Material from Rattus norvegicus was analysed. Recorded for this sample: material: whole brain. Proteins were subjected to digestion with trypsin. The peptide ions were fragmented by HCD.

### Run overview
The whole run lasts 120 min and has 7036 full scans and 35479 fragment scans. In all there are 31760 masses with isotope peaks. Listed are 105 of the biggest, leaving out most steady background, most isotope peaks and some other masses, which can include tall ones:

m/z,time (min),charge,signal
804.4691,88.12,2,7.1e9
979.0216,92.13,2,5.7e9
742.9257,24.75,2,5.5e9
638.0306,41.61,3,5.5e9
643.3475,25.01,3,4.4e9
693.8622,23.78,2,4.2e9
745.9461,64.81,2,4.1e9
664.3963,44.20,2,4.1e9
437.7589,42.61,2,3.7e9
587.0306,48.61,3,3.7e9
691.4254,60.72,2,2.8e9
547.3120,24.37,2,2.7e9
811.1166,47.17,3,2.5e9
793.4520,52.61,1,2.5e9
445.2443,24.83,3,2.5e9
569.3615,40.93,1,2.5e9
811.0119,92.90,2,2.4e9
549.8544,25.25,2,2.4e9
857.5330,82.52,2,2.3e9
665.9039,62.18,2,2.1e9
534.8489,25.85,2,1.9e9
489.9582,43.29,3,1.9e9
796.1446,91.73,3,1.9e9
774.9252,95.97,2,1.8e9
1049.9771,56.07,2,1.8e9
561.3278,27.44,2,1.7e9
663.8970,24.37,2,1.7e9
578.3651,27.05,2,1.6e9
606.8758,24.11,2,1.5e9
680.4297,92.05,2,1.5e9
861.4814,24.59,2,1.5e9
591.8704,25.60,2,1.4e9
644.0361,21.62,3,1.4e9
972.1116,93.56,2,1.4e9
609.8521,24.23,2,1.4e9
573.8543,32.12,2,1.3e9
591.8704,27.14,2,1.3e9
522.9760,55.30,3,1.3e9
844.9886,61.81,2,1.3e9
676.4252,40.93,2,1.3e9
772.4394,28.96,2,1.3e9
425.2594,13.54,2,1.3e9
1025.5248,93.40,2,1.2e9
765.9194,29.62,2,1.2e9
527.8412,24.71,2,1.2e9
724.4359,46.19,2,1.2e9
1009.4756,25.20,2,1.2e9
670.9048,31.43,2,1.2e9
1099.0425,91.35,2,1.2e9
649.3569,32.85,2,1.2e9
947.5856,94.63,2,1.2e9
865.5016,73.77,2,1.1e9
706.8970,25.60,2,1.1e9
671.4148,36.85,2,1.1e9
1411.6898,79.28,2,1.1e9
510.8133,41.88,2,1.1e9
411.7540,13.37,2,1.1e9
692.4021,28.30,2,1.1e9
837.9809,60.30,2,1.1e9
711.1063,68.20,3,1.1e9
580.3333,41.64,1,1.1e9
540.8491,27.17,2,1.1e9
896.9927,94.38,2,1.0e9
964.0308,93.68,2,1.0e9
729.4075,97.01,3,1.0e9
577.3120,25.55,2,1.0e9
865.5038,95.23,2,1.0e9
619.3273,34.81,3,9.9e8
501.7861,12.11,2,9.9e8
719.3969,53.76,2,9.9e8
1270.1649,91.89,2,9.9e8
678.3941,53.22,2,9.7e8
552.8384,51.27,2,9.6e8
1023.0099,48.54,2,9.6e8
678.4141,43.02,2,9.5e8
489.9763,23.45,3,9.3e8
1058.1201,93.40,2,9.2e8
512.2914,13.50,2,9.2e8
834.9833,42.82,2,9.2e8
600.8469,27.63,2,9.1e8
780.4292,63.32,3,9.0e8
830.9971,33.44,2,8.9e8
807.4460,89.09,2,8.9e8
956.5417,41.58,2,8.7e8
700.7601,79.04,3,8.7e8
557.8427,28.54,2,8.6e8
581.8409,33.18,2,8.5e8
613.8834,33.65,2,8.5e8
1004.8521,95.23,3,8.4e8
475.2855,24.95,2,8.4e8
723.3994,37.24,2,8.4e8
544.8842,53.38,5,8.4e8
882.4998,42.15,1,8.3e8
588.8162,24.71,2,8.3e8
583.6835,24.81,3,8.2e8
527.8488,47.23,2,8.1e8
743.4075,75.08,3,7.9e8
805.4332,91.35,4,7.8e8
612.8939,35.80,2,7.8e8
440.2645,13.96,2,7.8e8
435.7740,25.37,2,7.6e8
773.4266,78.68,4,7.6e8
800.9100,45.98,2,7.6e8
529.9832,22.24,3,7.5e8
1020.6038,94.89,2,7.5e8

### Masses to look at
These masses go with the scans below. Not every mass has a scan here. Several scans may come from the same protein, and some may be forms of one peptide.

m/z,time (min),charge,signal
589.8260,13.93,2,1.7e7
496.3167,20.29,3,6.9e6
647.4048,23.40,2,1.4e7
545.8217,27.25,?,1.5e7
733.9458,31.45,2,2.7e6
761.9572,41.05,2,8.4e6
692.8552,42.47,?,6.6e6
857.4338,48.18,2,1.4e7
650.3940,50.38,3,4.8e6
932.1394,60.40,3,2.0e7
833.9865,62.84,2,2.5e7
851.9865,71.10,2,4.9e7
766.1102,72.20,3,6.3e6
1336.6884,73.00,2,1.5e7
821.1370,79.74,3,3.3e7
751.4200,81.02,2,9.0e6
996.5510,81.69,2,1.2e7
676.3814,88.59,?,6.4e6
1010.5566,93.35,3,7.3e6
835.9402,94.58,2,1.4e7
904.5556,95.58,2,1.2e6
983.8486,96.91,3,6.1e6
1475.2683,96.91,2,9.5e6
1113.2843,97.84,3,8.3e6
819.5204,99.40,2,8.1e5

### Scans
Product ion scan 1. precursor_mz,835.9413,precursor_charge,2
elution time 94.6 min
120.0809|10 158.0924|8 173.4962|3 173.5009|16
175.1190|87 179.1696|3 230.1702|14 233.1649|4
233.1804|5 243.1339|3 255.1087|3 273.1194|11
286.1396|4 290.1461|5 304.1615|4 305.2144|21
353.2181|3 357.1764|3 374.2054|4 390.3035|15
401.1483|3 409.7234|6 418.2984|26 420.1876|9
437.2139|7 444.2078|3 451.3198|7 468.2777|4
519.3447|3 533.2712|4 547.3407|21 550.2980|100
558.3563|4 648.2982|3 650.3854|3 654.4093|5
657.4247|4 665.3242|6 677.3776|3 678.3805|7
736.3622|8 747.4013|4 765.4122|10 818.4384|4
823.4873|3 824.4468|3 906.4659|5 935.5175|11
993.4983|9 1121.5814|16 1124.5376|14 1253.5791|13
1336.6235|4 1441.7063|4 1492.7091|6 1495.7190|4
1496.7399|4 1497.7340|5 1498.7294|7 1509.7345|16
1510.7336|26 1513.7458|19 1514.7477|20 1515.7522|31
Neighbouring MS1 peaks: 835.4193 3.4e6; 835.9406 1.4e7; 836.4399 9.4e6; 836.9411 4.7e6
Potential peptides:
  (tmtpro)-LEMSAVADIFDR, high
Protein: Dystonin (Dst, A0A8I5ZQD4)
Peak identities:
  550.2980 y4
  175.1190 y1
  418.2984 b1
  547.3407 b2
  305.2144 whole tag
  1121.5814 b8
  390.3035 a1
  1124.5376 y10
  1253.5791 y11
  273.1194 y2-NH3
  935.5175 b6
  765.4122 b4
  120.0809 immonium F
  420.1876 y3-NH3
  993.4983 y9
  736.3622 y6
  158.0924 y1-NH3
  437.2139 y3
  678.3805 b3
  665.3242 y5
  290.1461 y2
  906.4659 y8
  818.4384 b5-H2O
  286.1396 int. VAD
  533.2712 y4-NH3
  747.4013 b4-H2O
  357.1764 int. AVAD
  648.2982 y5-NH3
  650.3854 a3
  519.3447 a2

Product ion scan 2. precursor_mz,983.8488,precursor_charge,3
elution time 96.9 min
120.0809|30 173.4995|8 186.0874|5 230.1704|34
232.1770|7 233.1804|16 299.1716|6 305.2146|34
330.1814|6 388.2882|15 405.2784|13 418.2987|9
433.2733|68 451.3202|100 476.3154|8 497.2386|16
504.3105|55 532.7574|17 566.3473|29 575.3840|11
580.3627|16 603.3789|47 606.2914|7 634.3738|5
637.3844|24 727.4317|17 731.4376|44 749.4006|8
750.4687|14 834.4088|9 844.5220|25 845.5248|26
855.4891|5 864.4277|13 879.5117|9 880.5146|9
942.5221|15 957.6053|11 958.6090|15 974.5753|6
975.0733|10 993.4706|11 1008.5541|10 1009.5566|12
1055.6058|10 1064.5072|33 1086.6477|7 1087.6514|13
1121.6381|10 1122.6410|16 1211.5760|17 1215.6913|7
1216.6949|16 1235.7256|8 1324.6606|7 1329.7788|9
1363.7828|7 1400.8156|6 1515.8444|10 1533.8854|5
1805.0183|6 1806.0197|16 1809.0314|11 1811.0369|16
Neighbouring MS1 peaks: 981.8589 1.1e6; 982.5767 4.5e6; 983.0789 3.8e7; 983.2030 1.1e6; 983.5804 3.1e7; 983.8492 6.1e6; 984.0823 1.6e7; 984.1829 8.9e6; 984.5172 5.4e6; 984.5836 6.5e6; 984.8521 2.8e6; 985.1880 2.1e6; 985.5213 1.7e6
Potential peptides:
  (tmtpro)-LTDDDEAFLSANAGAVLSQFEK(tmtpro), high
Protein: Protein LZIC (Lzic, Q5PQN7)
Peak identities:
  451.3202 y1
  305.2146 whole tag
  1064.5072 b7
  120.0809 immonium F
  727.4317 y3
  1211.5760 b8
  580.3627 y2
  942.5221 y5
  864.4277 b5
  993.4706 b6
  1055.6058 y6
  418.2987 b1
  749.4006 b4
  1324.6606 b9
  299.1716 int. AGAV
  634.3738 b3
  855.4891 y4
Further peaks fit a co-eluting peptide: (tmtpro)-QAVQILEELADK(tmtpro) [z=2] - b2 504.3105, y2 566.3473, b3 603.3789, y3 637.3844, b4 731.4376, y4 750.4687, b5 844.5220, y5 879.5117, b6 957.6053, y6 1008.5541, b7 1086.6477, y7 1121.6381, b8 1215.6913

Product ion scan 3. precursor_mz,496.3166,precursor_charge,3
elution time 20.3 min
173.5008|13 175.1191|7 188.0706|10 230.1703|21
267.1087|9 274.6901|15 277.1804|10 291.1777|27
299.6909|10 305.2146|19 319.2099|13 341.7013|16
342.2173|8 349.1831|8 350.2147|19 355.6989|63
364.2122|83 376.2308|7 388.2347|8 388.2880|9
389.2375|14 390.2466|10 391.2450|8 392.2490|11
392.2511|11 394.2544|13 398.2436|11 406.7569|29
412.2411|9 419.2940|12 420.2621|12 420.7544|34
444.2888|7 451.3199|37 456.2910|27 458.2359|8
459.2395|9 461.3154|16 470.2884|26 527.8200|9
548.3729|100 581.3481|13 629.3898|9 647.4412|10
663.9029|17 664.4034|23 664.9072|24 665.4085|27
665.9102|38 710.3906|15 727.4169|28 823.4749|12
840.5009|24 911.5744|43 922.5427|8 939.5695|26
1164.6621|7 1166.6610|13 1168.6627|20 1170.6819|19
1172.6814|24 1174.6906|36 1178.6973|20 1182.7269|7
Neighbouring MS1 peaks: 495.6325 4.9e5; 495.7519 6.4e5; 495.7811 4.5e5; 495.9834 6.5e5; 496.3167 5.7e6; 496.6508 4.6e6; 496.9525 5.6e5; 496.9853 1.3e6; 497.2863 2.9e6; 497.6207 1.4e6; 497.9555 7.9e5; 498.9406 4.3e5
Potential peptides: no confident match

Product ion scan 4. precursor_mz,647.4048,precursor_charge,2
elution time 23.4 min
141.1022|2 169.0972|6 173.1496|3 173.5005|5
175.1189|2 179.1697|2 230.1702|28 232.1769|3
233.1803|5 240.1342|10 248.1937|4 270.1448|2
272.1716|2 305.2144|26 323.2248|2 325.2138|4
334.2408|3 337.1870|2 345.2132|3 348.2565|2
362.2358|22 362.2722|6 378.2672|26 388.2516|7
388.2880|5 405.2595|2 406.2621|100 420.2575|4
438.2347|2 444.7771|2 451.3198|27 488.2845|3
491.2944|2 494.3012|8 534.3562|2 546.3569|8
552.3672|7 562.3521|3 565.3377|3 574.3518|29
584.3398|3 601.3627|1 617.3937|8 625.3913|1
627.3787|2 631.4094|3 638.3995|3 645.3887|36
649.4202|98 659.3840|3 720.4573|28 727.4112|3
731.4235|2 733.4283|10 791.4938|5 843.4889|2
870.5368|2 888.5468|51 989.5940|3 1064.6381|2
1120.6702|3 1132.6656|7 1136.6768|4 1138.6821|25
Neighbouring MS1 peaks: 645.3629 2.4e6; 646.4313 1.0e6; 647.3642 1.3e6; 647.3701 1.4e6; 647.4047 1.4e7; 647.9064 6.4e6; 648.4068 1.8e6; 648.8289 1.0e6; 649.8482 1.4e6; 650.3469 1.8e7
Potential peptides:
  (tmtpro)-TPAAPTK(tmtpro), high
Protein: Gamma-aminobutyric acid receptor subunit alpha-3 (Gabra3, P20236)
Peak identities:
  406.2621 b1
  649.4202 y3
  888.5468 y6
  645.3887 b4
  574.3518 b3
  720.4573 y4
  451.3198 y1
  378.2672 a1
  305.2144 whole tag
  240.1342 int. PAA
  617.3937 a4
  546.3569 a3
  552.3672 y2
  169.0972 int. PA
  791.4938 y5
  631.4094 y3-H2O
  638.3995 precursor-H2O(2+)
  141.1022 int. PA-CO
  870.5368 y6-H2O
  627.3787 b4-H2O
  337.1870 int. PAAP
  843.4889 b6
  438.2347 int. PAAPT
  534.3562 y2-H2O
  270.1448 int. APT
  444.7771 y6(2+)

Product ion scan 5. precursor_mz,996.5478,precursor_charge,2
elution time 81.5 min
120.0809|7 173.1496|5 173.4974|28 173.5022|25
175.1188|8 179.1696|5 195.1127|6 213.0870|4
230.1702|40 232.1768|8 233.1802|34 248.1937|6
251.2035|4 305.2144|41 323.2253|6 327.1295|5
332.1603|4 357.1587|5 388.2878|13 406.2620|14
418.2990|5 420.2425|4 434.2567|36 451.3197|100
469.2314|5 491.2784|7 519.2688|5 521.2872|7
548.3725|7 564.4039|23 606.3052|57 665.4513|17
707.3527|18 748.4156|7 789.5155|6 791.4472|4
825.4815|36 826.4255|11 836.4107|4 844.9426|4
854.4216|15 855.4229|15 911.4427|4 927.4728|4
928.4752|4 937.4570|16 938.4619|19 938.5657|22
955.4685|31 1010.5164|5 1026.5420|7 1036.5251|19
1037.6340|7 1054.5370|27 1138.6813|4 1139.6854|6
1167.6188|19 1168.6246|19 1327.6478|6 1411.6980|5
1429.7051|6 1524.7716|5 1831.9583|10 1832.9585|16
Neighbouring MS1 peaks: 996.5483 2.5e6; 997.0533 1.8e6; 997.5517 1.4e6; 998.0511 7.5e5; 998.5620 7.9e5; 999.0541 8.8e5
Potential peptides:
  (tmtpro)-EGDTFTVIC(cam)TIK(tmtpro), high
Protein: Mast/stem cell growth factor receptor (Kit, Q63116)
Peak identities:
  451.3197 y1
  606.3052 b3
  305.2144 whole tag
  434.2567 b1
  825.4815 y4
  955.4685 b6
  1054.5370 b7
  564.4039 y2
  938.5657 y5
  1036.5251 b7-H2O
  938.4619 b6-H2O+i
  1167.6188 b8
  1168.6246 b8+i
  707.3527 b4
  665.4513 y3
  937.4570 b6-H2O
  855.4229 b5+i
  854.4216 b5
  406.2620 a1
  826.4255 a5
  1037.6340 y6
  120.0809 immonium F
  1026.5420 a7
  491.2784 b2
  1327.6478 b9
  1139.6854 y7+i
  1138.6813 y7
  928.4752 a6+i
  927.4728 a6
  836.4107 b5-H2O

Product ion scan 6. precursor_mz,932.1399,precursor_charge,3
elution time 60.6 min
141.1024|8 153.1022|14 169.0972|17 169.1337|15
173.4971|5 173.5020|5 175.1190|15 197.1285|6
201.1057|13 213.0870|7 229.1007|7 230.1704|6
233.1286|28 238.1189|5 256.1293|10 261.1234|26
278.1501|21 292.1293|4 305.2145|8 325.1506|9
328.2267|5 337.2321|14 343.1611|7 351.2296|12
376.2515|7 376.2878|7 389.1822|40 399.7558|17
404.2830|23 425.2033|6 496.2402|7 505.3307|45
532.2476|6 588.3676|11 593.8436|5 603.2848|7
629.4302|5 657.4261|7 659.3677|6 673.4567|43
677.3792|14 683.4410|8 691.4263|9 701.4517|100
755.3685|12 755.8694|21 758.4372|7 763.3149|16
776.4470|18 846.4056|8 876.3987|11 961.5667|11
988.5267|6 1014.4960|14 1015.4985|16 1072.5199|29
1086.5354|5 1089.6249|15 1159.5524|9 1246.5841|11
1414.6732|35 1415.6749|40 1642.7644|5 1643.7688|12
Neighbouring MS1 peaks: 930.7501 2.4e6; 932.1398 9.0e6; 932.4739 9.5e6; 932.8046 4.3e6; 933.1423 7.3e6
Potential peptides:
  (tmtpro)-AAETVPDLPSPPTEAPAPASNTSNR, fairly high
Protein: Target of myb1 like 2 membrane trafficking protein (Tom1l2, A0A8I5ZP70)
Peak identities:
  755.8694 y15(2+)+i
  776.4470 b5
  1015.4985 y10+i
  175.1190 y1
  1014.4960 y10
  677.3792 b4
  755.3685 y15(2+)
  846.4056 y8
  305.2145 whole tag
  758.4372 b5-H2O
  376.2515 b1
  659.3677 b4-H2O
  988.5267 b7

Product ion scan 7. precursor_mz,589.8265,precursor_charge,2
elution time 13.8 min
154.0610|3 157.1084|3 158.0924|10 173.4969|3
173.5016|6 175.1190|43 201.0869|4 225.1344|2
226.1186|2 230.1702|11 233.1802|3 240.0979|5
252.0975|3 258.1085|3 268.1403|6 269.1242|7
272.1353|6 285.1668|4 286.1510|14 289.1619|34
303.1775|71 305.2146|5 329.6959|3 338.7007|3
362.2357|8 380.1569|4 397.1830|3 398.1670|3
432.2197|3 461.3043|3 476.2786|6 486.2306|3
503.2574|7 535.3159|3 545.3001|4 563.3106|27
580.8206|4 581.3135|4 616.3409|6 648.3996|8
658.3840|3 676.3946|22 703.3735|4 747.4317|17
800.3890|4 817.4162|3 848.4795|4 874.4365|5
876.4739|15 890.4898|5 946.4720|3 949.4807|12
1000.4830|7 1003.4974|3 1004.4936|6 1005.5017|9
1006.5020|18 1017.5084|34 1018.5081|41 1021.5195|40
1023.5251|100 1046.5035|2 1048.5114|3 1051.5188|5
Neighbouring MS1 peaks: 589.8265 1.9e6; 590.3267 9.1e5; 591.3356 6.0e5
Potential peptides:
  (tmtpro)-GNSLAEQR, high
Protein: Target of myb1 like 2 membrane trafficking protein (Tom1l2, A0A8I5ZP70)
Peak identities:
  303.1775 y2
  175.1190 y1
  563.3106 b3
  676.3946 b4
  747.4317 b5
  876.4739 b6
  286.1510 y2-NH3
  158.0924 y1-NH3
  648.3996 a4
  362.2357 b1
  503.2574 y4
  476.2786 b2
  616.3409 y5
  305.2146 whole tag
  703.3735 y6
  545.3001 b3-H2O
  580.8206 precursor-H2O(2+)
  848.4795 a6
  581.3135 precursor-NH3(2+)
  800.3890 y7-NH3
  285.1668 y2-H2O
  486.2306 y4-NH3
  817.4162 y7
  432.2197 y3
  658.3840 b4-H2O
  157.1084 y1-H2O
  535.3159 a3

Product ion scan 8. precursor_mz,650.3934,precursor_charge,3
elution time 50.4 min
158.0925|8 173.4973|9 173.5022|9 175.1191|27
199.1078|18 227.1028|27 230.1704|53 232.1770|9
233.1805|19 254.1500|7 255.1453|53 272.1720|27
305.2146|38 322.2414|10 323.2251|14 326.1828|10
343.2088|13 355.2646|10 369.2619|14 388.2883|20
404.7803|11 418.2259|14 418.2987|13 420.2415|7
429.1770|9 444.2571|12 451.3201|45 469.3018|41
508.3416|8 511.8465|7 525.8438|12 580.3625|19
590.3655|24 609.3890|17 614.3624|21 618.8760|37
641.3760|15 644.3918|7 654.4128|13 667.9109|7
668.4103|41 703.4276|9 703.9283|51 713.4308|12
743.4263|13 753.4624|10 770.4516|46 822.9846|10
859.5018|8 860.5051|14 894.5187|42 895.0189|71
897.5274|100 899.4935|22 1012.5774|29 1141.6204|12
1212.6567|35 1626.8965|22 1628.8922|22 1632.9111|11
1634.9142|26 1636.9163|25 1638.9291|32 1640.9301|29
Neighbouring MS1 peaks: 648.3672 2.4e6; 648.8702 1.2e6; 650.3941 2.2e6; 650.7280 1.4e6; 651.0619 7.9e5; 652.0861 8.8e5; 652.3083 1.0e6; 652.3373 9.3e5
Potential peptides:
  (tmtpro)-K(tmtpro)AELEGVAVTAPR, high
Protein: Coiled-coil domain containing 9 (Ccdc9, M0RA86)
Peak identities:
  255.1453 y2-NH3
  703.9283 b8(2+)
  770.4516 y8
  469.3018 b3(2+)
  668.4103 b7(2+)
  305.2146 whole tag
  618.8760 b6(2+)
  1212.6567 y12
  1012.5774 y10
  272.1720 y2
  175.1191 y1
  590.3655 b5(2+)
  899.4935 y9
  614.3624 y6
  369.2619 b1(2+)
  343.2088 y3
  1141.6204 y11
  444.2571 y4
  713.4308 y7
  525.8438 b4(2+)
  404.7803 b2(2+)
  753.4624 b9(2+)
  326.1828 y3-NH3
  158.0925 y1-NH3
  644.3918 precursor-H2O(3+)

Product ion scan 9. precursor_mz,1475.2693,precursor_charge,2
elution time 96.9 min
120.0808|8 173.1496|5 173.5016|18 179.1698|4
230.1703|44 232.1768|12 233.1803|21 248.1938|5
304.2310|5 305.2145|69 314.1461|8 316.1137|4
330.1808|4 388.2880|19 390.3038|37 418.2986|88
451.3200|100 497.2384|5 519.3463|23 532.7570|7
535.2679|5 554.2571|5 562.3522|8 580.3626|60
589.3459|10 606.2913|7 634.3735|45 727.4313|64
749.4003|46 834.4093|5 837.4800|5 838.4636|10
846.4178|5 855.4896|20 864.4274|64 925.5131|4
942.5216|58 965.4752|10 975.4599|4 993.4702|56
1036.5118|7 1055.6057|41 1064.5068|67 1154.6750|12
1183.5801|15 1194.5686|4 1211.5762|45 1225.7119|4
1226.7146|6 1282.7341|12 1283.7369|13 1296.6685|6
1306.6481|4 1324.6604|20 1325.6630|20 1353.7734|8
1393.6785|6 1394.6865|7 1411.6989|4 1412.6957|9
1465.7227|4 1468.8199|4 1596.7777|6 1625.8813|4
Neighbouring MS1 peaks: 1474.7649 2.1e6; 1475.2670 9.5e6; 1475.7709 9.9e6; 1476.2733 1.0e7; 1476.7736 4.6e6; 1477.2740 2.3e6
The same neutral mass as scan 2, at another charge and at about the same time. Shared peaks include that scan's b8, b9, y1, y2, y3, y4, y5 and y6.
Potential peptides:
  (tmtpro)-LTDDDEAFLSANAGAVLSQFEK(tmtpro), high
Protein: Protein LZIC (Lzic, Q5PQN7)
Peak identities:
  451.3200 y1
  418.2986 b1
  305.2145 whole tag
  1064.5068 b7
  727.4313 y3
  864.4274 b5
  580.3626 y2
  942.5216 y5
  993.4702 b6
  749.4003 b4
  634.3735 b3
  1211.5762 b8
  1055.6057 y6
  390.3038 a1
  519.3463 b2
  1325.6630 b9+i
  855.4896 y4
  1324.6604 b9
  1183.5801 a8
  1283.7369 y9+i
  1154.6750 y7
  1282.7341 y9
  838.4636 y4-NH3
  965.4752 a6
  120.0808 immonium F
  562.3522 y2-H2O
  1353.7734 y10
  314.1461 int. ANAG
  1394.6865 b10-H2O+i
  1036.5118 a7
  1596.7777 b12
  1296.6685 a9
  1393.6785 b10-H2O
  846.4178 b5-H2O
  837.4800 y4-H2O
  316.1137 int. DEA
  1411.6989 b10
  1625.8813 y13
  1306.6481 b9-H2O
  975.4599 b6-H2O
  1225.7119 y8

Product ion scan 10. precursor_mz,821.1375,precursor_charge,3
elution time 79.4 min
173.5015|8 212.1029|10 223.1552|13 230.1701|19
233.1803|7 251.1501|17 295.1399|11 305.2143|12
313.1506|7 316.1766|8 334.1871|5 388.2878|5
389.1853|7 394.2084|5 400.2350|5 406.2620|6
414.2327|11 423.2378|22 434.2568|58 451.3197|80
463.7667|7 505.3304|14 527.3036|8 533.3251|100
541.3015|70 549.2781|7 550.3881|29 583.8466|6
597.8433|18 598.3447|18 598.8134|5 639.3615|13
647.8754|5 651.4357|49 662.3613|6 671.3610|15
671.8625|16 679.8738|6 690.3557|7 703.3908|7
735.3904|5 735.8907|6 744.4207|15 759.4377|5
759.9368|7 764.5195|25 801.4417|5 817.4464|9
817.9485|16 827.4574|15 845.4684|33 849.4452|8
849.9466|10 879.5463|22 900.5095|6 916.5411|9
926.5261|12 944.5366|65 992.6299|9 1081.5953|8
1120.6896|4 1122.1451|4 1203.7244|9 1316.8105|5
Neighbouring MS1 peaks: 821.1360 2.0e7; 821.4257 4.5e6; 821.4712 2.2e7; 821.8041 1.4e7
Potential peptides:
  (tmtpro)-EVPNTVHLM(ox)QLDITVK(tmtpro), high
Protein: NADH dehydrogenase [ubiquinone] 1 alpha subcomplex subunit 6 (Ndufa6, D4A3V2)
Peak identities:
  533.3251 b2
  451.3197 y1
  541.3015 b7(2+)
  944.5366 b6
  434.2568 b1
  651.4357 y3
  845.4684 b5
  550.3881 y2
  764.5195 y4
  879.5463 y5
  598.3447 b8(2+)+i
  597.8433 b8(2+)
  251.1501 int. HL
  671.8625 b9(2+)+i
  671.3610 b9(2+)
  827.4574 b5-H2O
  744.4207 b4
  505.3304 a2
  223.1552 int. HL-CO
  305.2143 whole tag
  926.5261 b6-H2O
  295.1399 int. PNT-H2O
  849.9466 b12(2+)+i
  212.1029 int. PN
  992.6299 y6
  916.5411 a6
  1203.7244 y8-CH4SO
  849.4452 b12(2+)
  1081.5953 b7
  313.1506 int. PNT
  549.2781 int. PNTVH
  389.1853 int. LM(ox)Q
  759.9368 y10(2+)+i
  662.3613 b9-H2O(2+)
  735.8907 b10(2+)+i
  406.2620 a1
  1316.8105 y9-CH4SO
  759.4377 y10(2+)
  735.3904 b10(2+)
  1120.6896 y7

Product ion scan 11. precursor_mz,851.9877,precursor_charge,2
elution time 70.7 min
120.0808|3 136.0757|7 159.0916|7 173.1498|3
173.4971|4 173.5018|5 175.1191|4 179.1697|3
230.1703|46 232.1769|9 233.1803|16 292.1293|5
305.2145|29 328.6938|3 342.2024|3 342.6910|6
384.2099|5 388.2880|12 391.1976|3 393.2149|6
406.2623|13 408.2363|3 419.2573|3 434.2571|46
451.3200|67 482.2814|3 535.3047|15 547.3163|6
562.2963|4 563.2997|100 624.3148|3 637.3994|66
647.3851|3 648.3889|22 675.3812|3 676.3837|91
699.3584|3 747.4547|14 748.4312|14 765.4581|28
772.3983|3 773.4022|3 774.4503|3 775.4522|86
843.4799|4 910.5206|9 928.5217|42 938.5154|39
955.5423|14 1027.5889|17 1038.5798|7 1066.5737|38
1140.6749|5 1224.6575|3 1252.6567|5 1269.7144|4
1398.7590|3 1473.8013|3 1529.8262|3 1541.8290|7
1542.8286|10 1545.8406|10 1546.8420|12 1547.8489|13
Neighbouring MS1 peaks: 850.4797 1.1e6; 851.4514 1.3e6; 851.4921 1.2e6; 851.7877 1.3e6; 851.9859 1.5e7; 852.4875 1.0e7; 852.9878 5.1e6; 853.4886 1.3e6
Potential peptides:
  (tmtpro)-EEIVYQWK(tmtpro), high
Protein: Gamma-aminobutyric acid receptor subunit gamma-2 (Gabrg2, P18508)
Peak identities:
  563.2997 b2
  676.3837 b3
  775.4522 b4
  451.3200 y1
  637.3994 y2
  434.2571 b1
  928.5217 y4
  938.5154 b5
  1066.5737 b6
  305.2145 whole tag
  765.4581 y3
  648.3889 a3
  1027.5889 y5
  535.3047 a2
  748.4312 y3-NH3
  747.4547 a4
  406.2623 a1
  910.5206 a5
  159.0916 immonium W
  136.0757 immonium Y
  1038.5798 a6
  1140.6749 y6
  292.1293 int. YQ
  1252.6567 b7
  1269.7144 y7
  843.4799 precursor-NH3(2+)
  1224.6575 a7
  342.2024 int. EIV
  391.1976 int. VYQ

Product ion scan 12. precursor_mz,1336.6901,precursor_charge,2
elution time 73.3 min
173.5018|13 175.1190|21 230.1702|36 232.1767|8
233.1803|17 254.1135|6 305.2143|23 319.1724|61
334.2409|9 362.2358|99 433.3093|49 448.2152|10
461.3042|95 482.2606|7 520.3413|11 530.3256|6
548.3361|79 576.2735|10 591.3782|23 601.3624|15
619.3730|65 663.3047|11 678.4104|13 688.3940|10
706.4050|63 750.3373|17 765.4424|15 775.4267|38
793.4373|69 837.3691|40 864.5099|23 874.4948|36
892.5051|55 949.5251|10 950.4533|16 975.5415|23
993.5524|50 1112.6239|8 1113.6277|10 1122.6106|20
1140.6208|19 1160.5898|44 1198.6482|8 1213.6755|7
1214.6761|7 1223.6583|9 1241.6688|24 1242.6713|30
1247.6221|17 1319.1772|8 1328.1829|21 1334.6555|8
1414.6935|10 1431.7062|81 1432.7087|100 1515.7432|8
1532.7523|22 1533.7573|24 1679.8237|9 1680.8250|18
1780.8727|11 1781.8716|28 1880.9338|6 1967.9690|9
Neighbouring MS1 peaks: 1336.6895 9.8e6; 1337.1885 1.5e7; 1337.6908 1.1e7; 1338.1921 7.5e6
Potential peptides:
  (tmtpro)-GVSASSVTFTPSSPLLSSSQEGSR, high
Protein: ARF GTPase-activating protein GIT1 (Git1, Q9Z272)
Peak identities:
  1432.7087 y14+i
  362.2358 b1
  461.3042 b2
  1431.7062 y14
  548.3361 b3
  793.4373 b6
  619.3730 b4
  706.4050 b5
  319.1724 y3
  892.5051 b7
  993.5524 b8
  433.3093 a2
  1160.5898 y11
  837.3691 y8
  775.4267 b6-H2O
  874.4948 b7-H2O
  1242.6713 b10+i
  1241.6688 b10
  1533.7573 y15+i
  864.5099 a7
  591.3782 a4
  975.5415 b8-H2O
  305.2143 whole tag
  1532.7523 y15
  175.1190 y1
  1328.1829 precursor-NH3(2+)
  1122.6106 b9-H2O
  1140.6208 b9
  1680.8250 y16+i
  750.3373 y7
  1247.6221 y12
  950.4533 y9
  765.4424 a6
  601.3624 b4-H2O
  678.4104 a5
  663.3047 y6
  1780.8727 y17
  520.3413 a3
  448.2152 y4
  1113.6277 a9+i
  576.2735 y5
  688.3940 b5-H2O
  1679.8237 y16
  334.2409 a1
  1223.6583 b10-H2O
  1334.6555 y13
  1112.6239 a9
  482.2606 int. PSSPL
  1214.6761 a10+i
  1213.6755 a10
  530.3256 b3-H2O

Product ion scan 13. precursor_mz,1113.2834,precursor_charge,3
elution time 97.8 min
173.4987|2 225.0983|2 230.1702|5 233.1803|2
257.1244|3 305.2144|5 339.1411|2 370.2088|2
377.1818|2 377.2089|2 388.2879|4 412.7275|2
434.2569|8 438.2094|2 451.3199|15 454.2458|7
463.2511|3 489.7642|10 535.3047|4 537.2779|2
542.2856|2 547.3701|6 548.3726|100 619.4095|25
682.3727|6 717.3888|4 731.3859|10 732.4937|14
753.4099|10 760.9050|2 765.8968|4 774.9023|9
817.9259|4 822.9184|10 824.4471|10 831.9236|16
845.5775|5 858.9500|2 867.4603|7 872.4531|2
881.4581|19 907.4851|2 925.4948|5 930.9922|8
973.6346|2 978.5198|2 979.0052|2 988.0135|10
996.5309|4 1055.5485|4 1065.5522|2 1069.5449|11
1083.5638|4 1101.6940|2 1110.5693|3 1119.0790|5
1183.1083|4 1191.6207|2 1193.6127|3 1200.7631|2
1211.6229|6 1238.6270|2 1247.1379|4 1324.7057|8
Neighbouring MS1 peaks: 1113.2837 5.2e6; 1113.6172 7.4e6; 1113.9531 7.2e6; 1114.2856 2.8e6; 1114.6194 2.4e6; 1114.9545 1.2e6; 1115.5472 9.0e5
Potential peptides:
  (tmtpro)-ETFAATASQLHSNVVNYVQQILAPK(tmtpro), high
Protein: Aminopeptidase B (Rnpep, Q6P7D2)
Peak identities:
  548.3726 y2
  619.4095 y3
  881.4581 b14(2+)
  831.9236 b13(2+)
  451.3199 y1
  732.4937 y4
  1069.5449 b17(2+)
  824.4471 b5
  753.4099 b4
  988.0135 b16(2+)
  822.9184 b13-H2O(2+)
  731.3859 b11(2+)
  774.9023 b12(2+)
  1324.7057 b10
  930.9922 b15(2+)
  434.2569 b1
  682.3727 b3
  1211.6229 b9
  845.5775 y5
  925.4948 b6
  305.2144 whole tag
  1119.0790 b18(2+)
  535.3047 b2
  1183.1083 b19(2+)
  996.5309 b7
  1083.5638 b8
  765.8968 b12-H2O(2+)
  1247.1379 b20(2+)
  1193.6127 b9-H2O
  257.1244 int. QQ
  1110.5693 b18-NH3(2+)
  377.1818 int. VNY
  438.2094 int. HSNV
  978.5198 b7-H2O
  1101.6940 y7
  1238.6270 b20-NH3(2+)
  973.6346 y6
  1065.5522 b8-H2O
  225.0983 int. HS
  872.4531 b14-H2O(2+)
  370.2088 int. QQI
  979.0052 b16-H2O(2+)
  907.4851 b6-H2O
  339.1411 int. HSN
  1200.7631 y8

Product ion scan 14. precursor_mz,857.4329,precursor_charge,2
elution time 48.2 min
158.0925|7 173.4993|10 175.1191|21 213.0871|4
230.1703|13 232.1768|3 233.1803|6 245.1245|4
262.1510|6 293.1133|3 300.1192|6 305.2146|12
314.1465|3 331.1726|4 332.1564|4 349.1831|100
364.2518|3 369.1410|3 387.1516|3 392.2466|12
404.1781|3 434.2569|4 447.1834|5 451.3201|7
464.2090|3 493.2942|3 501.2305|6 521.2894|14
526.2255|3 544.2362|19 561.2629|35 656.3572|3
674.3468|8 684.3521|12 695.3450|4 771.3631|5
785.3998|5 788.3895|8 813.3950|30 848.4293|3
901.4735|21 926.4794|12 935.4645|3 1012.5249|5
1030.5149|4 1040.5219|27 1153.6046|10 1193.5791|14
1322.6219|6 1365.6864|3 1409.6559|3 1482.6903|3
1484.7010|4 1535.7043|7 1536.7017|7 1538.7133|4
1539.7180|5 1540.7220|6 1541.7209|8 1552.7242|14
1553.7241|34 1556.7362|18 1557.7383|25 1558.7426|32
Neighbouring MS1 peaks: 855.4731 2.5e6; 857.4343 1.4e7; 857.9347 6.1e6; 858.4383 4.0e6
Potential peptides:
  (tmtpro)-SEYELNIPDSSR, high
Protein: Serine/threonine-protein kinase N2 (Pkn2, O08874)
Peak identities:
  349.1831 y3
  561.2629 y5
  813.3950 b4
  1040.5219 b6
  175.1191 y1
  901.4735 y8
  544.2362 y5-NH3
  521.2894 b2
  1193.5791 y10
  305.2146 whole tag
  926.4794 b5
  392.2466 b1
  684.3521 b3
  1153.6046 b7
  788.3895 y7
  674.3468 y6
  158.0925 y1-NH3
  1322.6219 y11
  300.1192 int. PDS
  262.1510 y2
  447.1834 y4-NH3
  771.3631 y7-NH3
  1012.5249 a6
  785.3998 a4
  331.1726 y3-H2O
  1030.5149 y9
  245.1245 y2-NH3
  213.0871 int. PD
  332.1564 y3-NH3
  1365.6864 b9
  364.2518 a1
  464.2090 y4
  293.1133 int. EY
  848.4293 precursor-H2O(2+)
  493.2942 a2
  656.3572 a3
  387.1516 int. PDSS

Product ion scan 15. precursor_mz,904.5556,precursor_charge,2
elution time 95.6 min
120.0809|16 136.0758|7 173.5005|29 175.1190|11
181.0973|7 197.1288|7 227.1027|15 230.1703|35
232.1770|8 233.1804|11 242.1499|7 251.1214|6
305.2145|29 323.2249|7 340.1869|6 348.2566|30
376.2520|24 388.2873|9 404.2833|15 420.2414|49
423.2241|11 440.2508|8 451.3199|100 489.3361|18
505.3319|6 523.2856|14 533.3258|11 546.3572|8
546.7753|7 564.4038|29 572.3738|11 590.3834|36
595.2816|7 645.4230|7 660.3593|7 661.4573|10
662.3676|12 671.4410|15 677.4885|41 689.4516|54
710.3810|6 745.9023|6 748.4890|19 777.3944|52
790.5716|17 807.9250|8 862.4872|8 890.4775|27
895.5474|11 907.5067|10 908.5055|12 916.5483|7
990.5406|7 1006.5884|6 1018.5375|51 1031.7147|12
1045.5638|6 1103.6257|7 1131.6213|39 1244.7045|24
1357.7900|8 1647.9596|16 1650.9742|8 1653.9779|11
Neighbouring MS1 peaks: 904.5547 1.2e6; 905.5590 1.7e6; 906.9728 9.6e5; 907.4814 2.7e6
Potential peptides:
  (tmtpro)-DLEDLQILIK(tmtpro), high
Protein: Aconitate hydratase, mitochondrial (Aco2, Q9ER34)
Peak identities:
  451.3199 y1
  777.3944 b4
  1018.5375 b6
  420.2414 b1
  677.4885 y3
  1131.6213 b7
  305.2145 whole tag
  564.4038 y2
  890.4775 b5
  1244.7045 b8
  790.5716 y4
  662.3676 b3
  1031.7147 y6
  533.3258 b2
  895.5474 precursor-H2O(2+)
  1357.7900 b9
  862.4872 a5
  1103.6257 a7
  242.1499 int. LQ
  990.5406 a6
  505.3319 a2

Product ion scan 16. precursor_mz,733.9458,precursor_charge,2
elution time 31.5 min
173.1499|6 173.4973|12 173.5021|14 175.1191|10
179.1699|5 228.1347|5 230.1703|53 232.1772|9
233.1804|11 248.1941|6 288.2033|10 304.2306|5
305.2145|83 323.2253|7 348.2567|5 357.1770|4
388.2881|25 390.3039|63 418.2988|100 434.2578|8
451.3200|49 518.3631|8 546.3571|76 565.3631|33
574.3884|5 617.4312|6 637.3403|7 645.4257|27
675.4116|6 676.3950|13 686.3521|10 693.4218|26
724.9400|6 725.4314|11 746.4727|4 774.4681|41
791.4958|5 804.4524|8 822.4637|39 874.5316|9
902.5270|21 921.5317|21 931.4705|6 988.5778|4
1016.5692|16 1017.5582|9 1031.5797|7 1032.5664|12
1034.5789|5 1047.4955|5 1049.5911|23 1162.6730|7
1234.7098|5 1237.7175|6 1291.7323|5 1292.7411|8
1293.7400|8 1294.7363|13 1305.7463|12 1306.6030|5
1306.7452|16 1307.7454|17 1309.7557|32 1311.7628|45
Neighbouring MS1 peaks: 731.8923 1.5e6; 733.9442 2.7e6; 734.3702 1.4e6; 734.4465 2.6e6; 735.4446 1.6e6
Potential peptides:
  (tmtpro)-IQVEQNK(tmtpro), high
Protein: Dystonin (Dst, A0A8I5ZQD4)
Peak identities:
  418.2988 b1
  305.2145 whole tag
  546.3571 b2
  390.3039 a1
  451.3200 y1
  774.4681 b4
  822.4637 y4
  565.3631 y2
  645.4257 b3
  693.4218 y3
  1049.5911 y6
  902.5270 b5
  921.5317 y5
  1016.5692 b6
  676.3950 y3-NH3
  1032.5664 y6-NH3
  725.4314 precursor-NH3(2+)
  874.5316 a5
  518.3631 a2
  804.4524 y4-H2O
  1031.5797 y6-H2O
  675.4116 y3-H2O
  617.4312 a3
  724.9400 precursor-H2O(2+)
  228.1347 int. QV
  988.5778 a6
  357.1770 int. QVE
  746.4727 a4

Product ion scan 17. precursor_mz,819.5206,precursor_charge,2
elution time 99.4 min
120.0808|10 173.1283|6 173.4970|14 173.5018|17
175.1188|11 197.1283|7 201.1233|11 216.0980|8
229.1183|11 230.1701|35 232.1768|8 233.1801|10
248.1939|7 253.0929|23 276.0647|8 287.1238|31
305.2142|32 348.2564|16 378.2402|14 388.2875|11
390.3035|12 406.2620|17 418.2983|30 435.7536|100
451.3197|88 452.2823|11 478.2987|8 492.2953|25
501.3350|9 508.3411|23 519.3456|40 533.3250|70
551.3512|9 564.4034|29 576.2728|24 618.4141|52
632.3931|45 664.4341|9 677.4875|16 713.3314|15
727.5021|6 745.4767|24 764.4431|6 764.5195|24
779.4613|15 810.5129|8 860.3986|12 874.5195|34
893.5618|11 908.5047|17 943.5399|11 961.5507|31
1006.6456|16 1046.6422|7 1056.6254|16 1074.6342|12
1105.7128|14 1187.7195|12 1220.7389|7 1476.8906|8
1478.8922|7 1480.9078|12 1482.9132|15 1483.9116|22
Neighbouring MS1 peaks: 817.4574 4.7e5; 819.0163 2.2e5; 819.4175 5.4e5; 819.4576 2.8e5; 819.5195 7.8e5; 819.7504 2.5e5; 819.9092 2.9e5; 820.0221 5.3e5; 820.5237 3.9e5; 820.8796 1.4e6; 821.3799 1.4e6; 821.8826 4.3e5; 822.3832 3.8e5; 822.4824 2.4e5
Potential peptides:
  (tmtpro)-LDVLESLLK(tmtpro), high
Protein: Dystonin (Dst, A0A8I5ZQD4)
Peak identities:
  451.3197 y1
  533.3250 b2
  632.3931 b3
  874.5195 b5
  305.2142 whole tag
  961.5507 b6
  418.2983 b1
  564.4034 y2
  764.5195 y4
  745.4767 b4
  677.4875 y3
  1006.6456 y6
  1056.6254 b7-H2O
  1105.7128 y7
  1074.6342 b7
  390.3035 a1
  1187.7195 b8
  201.1233 int. SL
  943.5399 b6-H2O
  893.5618 y5
  810.5129 precursor-H2O(2+)
  1220.7389 y8
  1046.6422 a7
  173.1283 int. SL-CO

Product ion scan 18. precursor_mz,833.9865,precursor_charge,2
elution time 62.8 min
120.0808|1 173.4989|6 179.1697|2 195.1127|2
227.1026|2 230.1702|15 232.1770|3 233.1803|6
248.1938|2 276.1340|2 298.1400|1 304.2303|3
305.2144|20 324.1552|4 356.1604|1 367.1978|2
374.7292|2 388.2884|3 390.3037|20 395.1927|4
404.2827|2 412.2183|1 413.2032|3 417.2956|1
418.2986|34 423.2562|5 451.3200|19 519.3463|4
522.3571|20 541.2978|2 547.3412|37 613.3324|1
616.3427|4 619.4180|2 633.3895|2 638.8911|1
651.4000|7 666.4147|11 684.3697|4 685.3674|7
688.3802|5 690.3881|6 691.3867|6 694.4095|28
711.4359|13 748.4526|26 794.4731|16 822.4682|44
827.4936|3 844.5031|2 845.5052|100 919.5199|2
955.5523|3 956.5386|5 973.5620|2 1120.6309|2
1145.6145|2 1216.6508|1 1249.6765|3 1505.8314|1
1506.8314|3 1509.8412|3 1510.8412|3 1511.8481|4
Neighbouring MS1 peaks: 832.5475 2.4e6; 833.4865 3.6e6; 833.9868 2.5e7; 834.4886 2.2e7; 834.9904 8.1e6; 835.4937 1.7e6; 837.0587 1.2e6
Potential peptides:
  (tmtpro)-IEFQPPEAK(tmtpro), high
Protein: (E3-independent) E2 ubiquitin-conjugating enzyme (Ube2o, A0A8I6A0W6)
Peak identities:
  845.5052 y5
  822.4682 b4
  547.3412 b2
  418.2986 b1
  694.4095 b3
  748.4526 y4
  390.3037 a1
  522.3571 y2
  305.2144 whole tag
  451.3200 y1
  794.4731 a4
  666.4147 a3
  651.4000 y3
  956.5386 y6-NH3
  423.2562 y5(2+)
  519.3463 a2
  395.1927 int. PPEA
  324.1552 int. PPE
  955.5523 y6-H2O
  827.4936 y5-H2O
  1249.6765 y8
  1120.6309 y7
  633.3895 y3-H2O
  276.1340 int. FQ
  227.1026 int. PE
  374.7292 y4(2+)
  973.5620 y6
  195.1127 int. PP
  919.5199 b5
  1145.6145 b7
  298.1400 int. PEA
  120.0808 immonium F
  1216.6508 b8

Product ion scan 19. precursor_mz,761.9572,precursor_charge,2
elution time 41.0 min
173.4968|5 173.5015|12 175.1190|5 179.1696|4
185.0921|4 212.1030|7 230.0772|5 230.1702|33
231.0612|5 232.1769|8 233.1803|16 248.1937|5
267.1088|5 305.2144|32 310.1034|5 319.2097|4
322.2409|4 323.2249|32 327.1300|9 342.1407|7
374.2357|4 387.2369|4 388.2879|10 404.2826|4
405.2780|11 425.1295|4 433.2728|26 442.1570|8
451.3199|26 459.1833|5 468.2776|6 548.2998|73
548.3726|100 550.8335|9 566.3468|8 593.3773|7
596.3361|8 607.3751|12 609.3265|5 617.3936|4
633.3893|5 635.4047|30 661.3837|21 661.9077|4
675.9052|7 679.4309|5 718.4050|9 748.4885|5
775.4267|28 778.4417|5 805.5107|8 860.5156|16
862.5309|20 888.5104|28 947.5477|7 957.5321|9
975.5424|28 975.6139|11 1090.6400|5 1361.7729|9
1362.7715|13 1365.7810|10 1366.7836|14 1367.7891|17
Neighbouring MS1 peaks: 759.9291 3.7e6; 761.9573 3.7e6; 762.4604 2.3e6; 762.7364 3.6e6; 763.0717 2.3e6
Potential peptides:
  (tmtpro)-QDIGGLSPK(tmtpro), high
Protein: Gamma-aminobutyric acid receptor subunit alpha-3 (Gabra3, P20236)
Peak identities:
  548.3726 y2
  548.2998 b2
  305.2144 whole tag
  635.4047 y3
  888.5104 b6
  975.5424 b7
  775.4267 b5
  433.2728 b1
  451.3199 y1
  661.3837 b3
  862.5309 y6
  860.5156 a6
  405.2780 a1
  975.6139 y7
  957.5321 b7-H2O
  718.4050 b4
  805.5107 y5
  947.5477 a7
  633.3893 a3
  1090.6400 y8
  748.4885 y4
  185.0921 int. SP
  617.3936 y3-H2O

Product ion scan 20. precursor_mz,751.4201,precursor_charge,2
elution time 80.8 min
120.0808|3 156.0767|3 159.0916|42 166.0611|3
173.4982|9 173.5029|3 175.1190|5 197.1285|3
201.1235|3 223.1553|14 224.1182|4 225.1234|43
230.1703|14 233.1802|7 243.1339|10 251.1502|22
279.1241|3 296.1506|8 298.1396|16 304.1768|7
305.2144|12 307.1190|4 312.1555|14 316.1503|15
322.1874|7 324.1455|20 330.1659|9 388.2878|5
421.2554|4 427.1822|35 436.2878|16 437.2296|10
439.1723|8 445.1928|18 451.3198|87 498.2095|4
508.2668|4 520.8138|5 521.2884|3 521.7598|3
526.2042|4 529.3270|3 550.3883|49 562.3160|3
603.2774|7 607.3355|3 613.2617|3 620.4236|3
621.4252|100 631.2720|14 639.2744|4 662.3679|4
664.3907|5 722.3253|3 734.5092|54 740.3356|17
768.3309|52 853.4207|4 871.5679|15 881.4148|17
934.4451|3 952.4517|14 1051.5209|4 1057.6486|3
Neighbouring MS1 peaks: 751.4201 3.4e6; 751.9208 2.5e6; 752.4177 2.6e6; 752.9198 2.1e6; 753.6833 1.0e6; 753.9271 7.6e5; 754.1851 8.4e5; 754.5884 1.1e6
Potential peptides:
  (ac)-SLSDWHLAVK(tmtpro), high
Protein: Ubiquitin-like 7 (Ubl7, A0A8I5ZWS3)
Peak identities:
  621.4252 y3
  451.3198 y1
  734.5092 y4
  768.3309 b6
  550.3883 y2
  225.1234 b2-H2O
  159.0916 immonium W
  427.1822 b4-H2O
  251.1502 int. HL
  324.1455 int. WH
  445.1928 b4
  881.4148 b7
  740.3356 a6
  298.1396 int. LSD-H2O
  436.2878 y5(2+)
  871.5679 y5
  316.1503 int. LSD
  952.4517 b8
  631.2720 b5
  312.1555 b3-H2O
  223.1553 int. HL-CO
  305.2144 whole tag
  437.2296 int. WHL
  243.1339 b2
  330.1659 b3
  296.1506 int. WH-CO
  439.1723 int. DWH
  603.2774 a5
  322.1874 int. HLA
  520.8138 y6-NH3(2+)
  526.2042 int. SDWH
  421.2554 int. HLAV
  508.2668 int. WHLA
  853.4207 a7
  1051.5209 b9
  529.3270 y6(2+)
  934.4451 b8-H2O
  613.2617 b5-H2O
  201.1235 int. LS
  1057.6486 y6

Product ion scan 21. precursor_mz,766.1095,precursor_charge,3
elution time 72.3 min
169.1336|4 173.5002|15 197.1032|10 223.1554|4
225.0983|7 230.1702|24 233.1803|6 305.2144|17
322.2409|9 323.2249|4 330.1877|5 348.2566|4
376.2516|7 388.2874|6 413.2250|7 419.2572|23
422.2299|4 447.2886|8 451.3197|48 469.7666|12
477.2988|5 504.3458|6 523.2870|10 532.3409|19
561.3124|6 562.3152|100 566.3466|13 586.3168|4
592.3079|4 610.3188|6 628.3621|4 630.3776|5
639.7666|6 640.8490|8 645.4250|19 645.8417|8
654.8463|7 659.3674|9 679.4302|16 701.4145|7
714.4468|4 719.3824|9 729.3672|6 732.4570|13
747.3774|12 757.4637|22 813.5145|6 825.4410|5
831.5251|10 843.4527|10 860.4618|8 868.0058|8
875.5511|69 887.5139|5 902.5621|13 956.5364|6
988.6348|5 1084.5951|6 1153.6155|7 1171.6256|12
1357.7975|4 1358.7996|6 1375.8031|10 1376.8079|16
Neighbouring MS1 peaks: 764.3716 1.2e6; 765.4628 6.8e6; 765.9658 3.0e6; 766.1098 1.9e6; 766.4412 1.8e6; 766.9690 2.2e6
Potential peptides:
  (tmtpro)-AADPPSLQSHIPVLDK(tmtpro), high
Protein: Dystonin (Dst, A0A8I5ZQD4)
Peak identities:
  562.3152 b3
  875.5511 y5
  451.3197 y1
  305.2144 whole tag
  679.4302 y3
  566.3466 y2
  1171.6256 b9
  843.4527 b6
  197.1032 int. SH-CO
  523.2870 int. PPSLQ
  659.3674 b4
  645.8417 b10-H2O(2+)
  447.2886 b2
  868.0058 y13(2+)
  654.8463 b10(2+)
  225.0983 int. SH
  376.2516 b1
  1153.6155 b9-H2O
  956.5364 b7
  610.3188 int. PPSLQS
  1084.5951 b8
  988.6348 y6
  825.4410 b6-H2O
  348.2566 a1

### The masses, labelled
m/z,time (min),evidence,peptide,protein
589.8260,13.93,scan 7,(tmtpro)-GNSLAEQR,Tom1l2
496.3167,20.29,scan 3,unknown,-
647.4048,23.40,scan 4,(tmtpro)-TPAAPTK(tmtpro),Gabra3
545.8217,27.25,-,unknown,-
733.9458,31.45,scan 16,(tmtpro)-IQVEQNK(tmtpro),Dst
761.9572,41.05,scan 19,(tmtpro)-QDIGGLSPK(tmtpro),Gabra3
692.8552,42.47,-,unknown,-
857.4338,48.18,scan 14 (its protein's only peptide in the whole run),(tmtpro)-SEYELNIPDSSR,Pkn2 (rests on one peptide)
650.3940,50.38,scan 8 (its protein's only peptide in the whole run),(tmtpro)-K(tmtpro)AELEGVAVTAPR,Ccdc9 (rests on one peptide)
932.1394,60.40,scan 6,(tmtpro)-AAETVPDLPSPPTEAPAPASNTSNR,Tom1l2
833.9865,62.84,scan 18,(tmtpro)-IEFQPPEAK(tmtpro),Ube2o
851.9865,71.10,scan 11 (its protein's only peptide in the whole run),(tmtpro)-EEIVYQWK(tmtpro),Gabrg2 (rests on one peptide)
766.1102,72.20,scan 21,(tmtpro)-AADPPSLQSHIPVLDK(tmtpro),Dst
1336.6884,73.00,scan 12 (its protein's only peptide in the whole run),(tmtpro)-GVSASSVTFTPSSPLLSSSQEGSR,Git1 (rests on one peptide)
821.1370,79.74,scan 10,(tmtpro)-EVPNTVHLM(ox)QLDITVK(tmtpro),Ndufa6
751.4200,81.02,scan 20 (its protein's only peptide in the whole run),(ac)-SLSDWHLAVK(tmtpro),Ubl7 (rests on one peptide)
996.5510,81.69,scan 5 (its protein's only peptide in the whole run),(tmtpro)-EGDTFTVIC(cam)TIK(tmtpro),Kit (rests on one peptide)
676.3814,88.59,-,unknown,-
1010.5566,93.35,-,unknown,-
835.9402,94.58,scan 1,(tmtpro)-LEMSAVADIFDR,Dst
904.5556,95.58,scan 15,(tmtpro)-DLEDLQILIK(tmtpro),Aco2
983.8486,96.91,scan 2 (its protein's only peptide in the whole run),(tmtpro)-LTDDDEAFLSANAGAVLSQFEK(tmtpro),Lzic (rests on one peptide)
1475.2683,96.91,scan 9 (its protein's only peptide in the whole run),(tmtpro)-LTDDDEAFLSANAGAVLSQFEK(tmtpro),Lzic (rests on one peptide)
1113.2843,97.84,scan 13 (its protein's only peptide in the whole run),(tmtpro)-ETFAATASQLHSNVVNYVQQILAPK(tmtpro),Rnpep (rests on one peptide)
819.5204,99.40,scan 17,(tmtpro)-LDVLESLLK(tmtpro),Dst

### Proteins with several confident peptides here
- Scans 1, 16, 17 and 21: 4 peptides of Dystonin (Dst, A0A8I5ZQD4). These scans cover residues 4646-4652, 4972-4980, 7194-7209 and 7329-7340 of its 7701 residues.
- Scans 4 and 19: 2 peptides of Gamma-aminobutyric acid receptor subunit alpha-3 (Gabra3, P20236). These scans cover residues 43-51 and 384-390 of its 493 residues.
- Scans 6 and 7: 2 peptides of Target of myb1 like 2 membrane trafficking protein (Tom1l2, A0A8I5ZP70). These scans cover residues 392-399 and 491-515 of its 528 residues.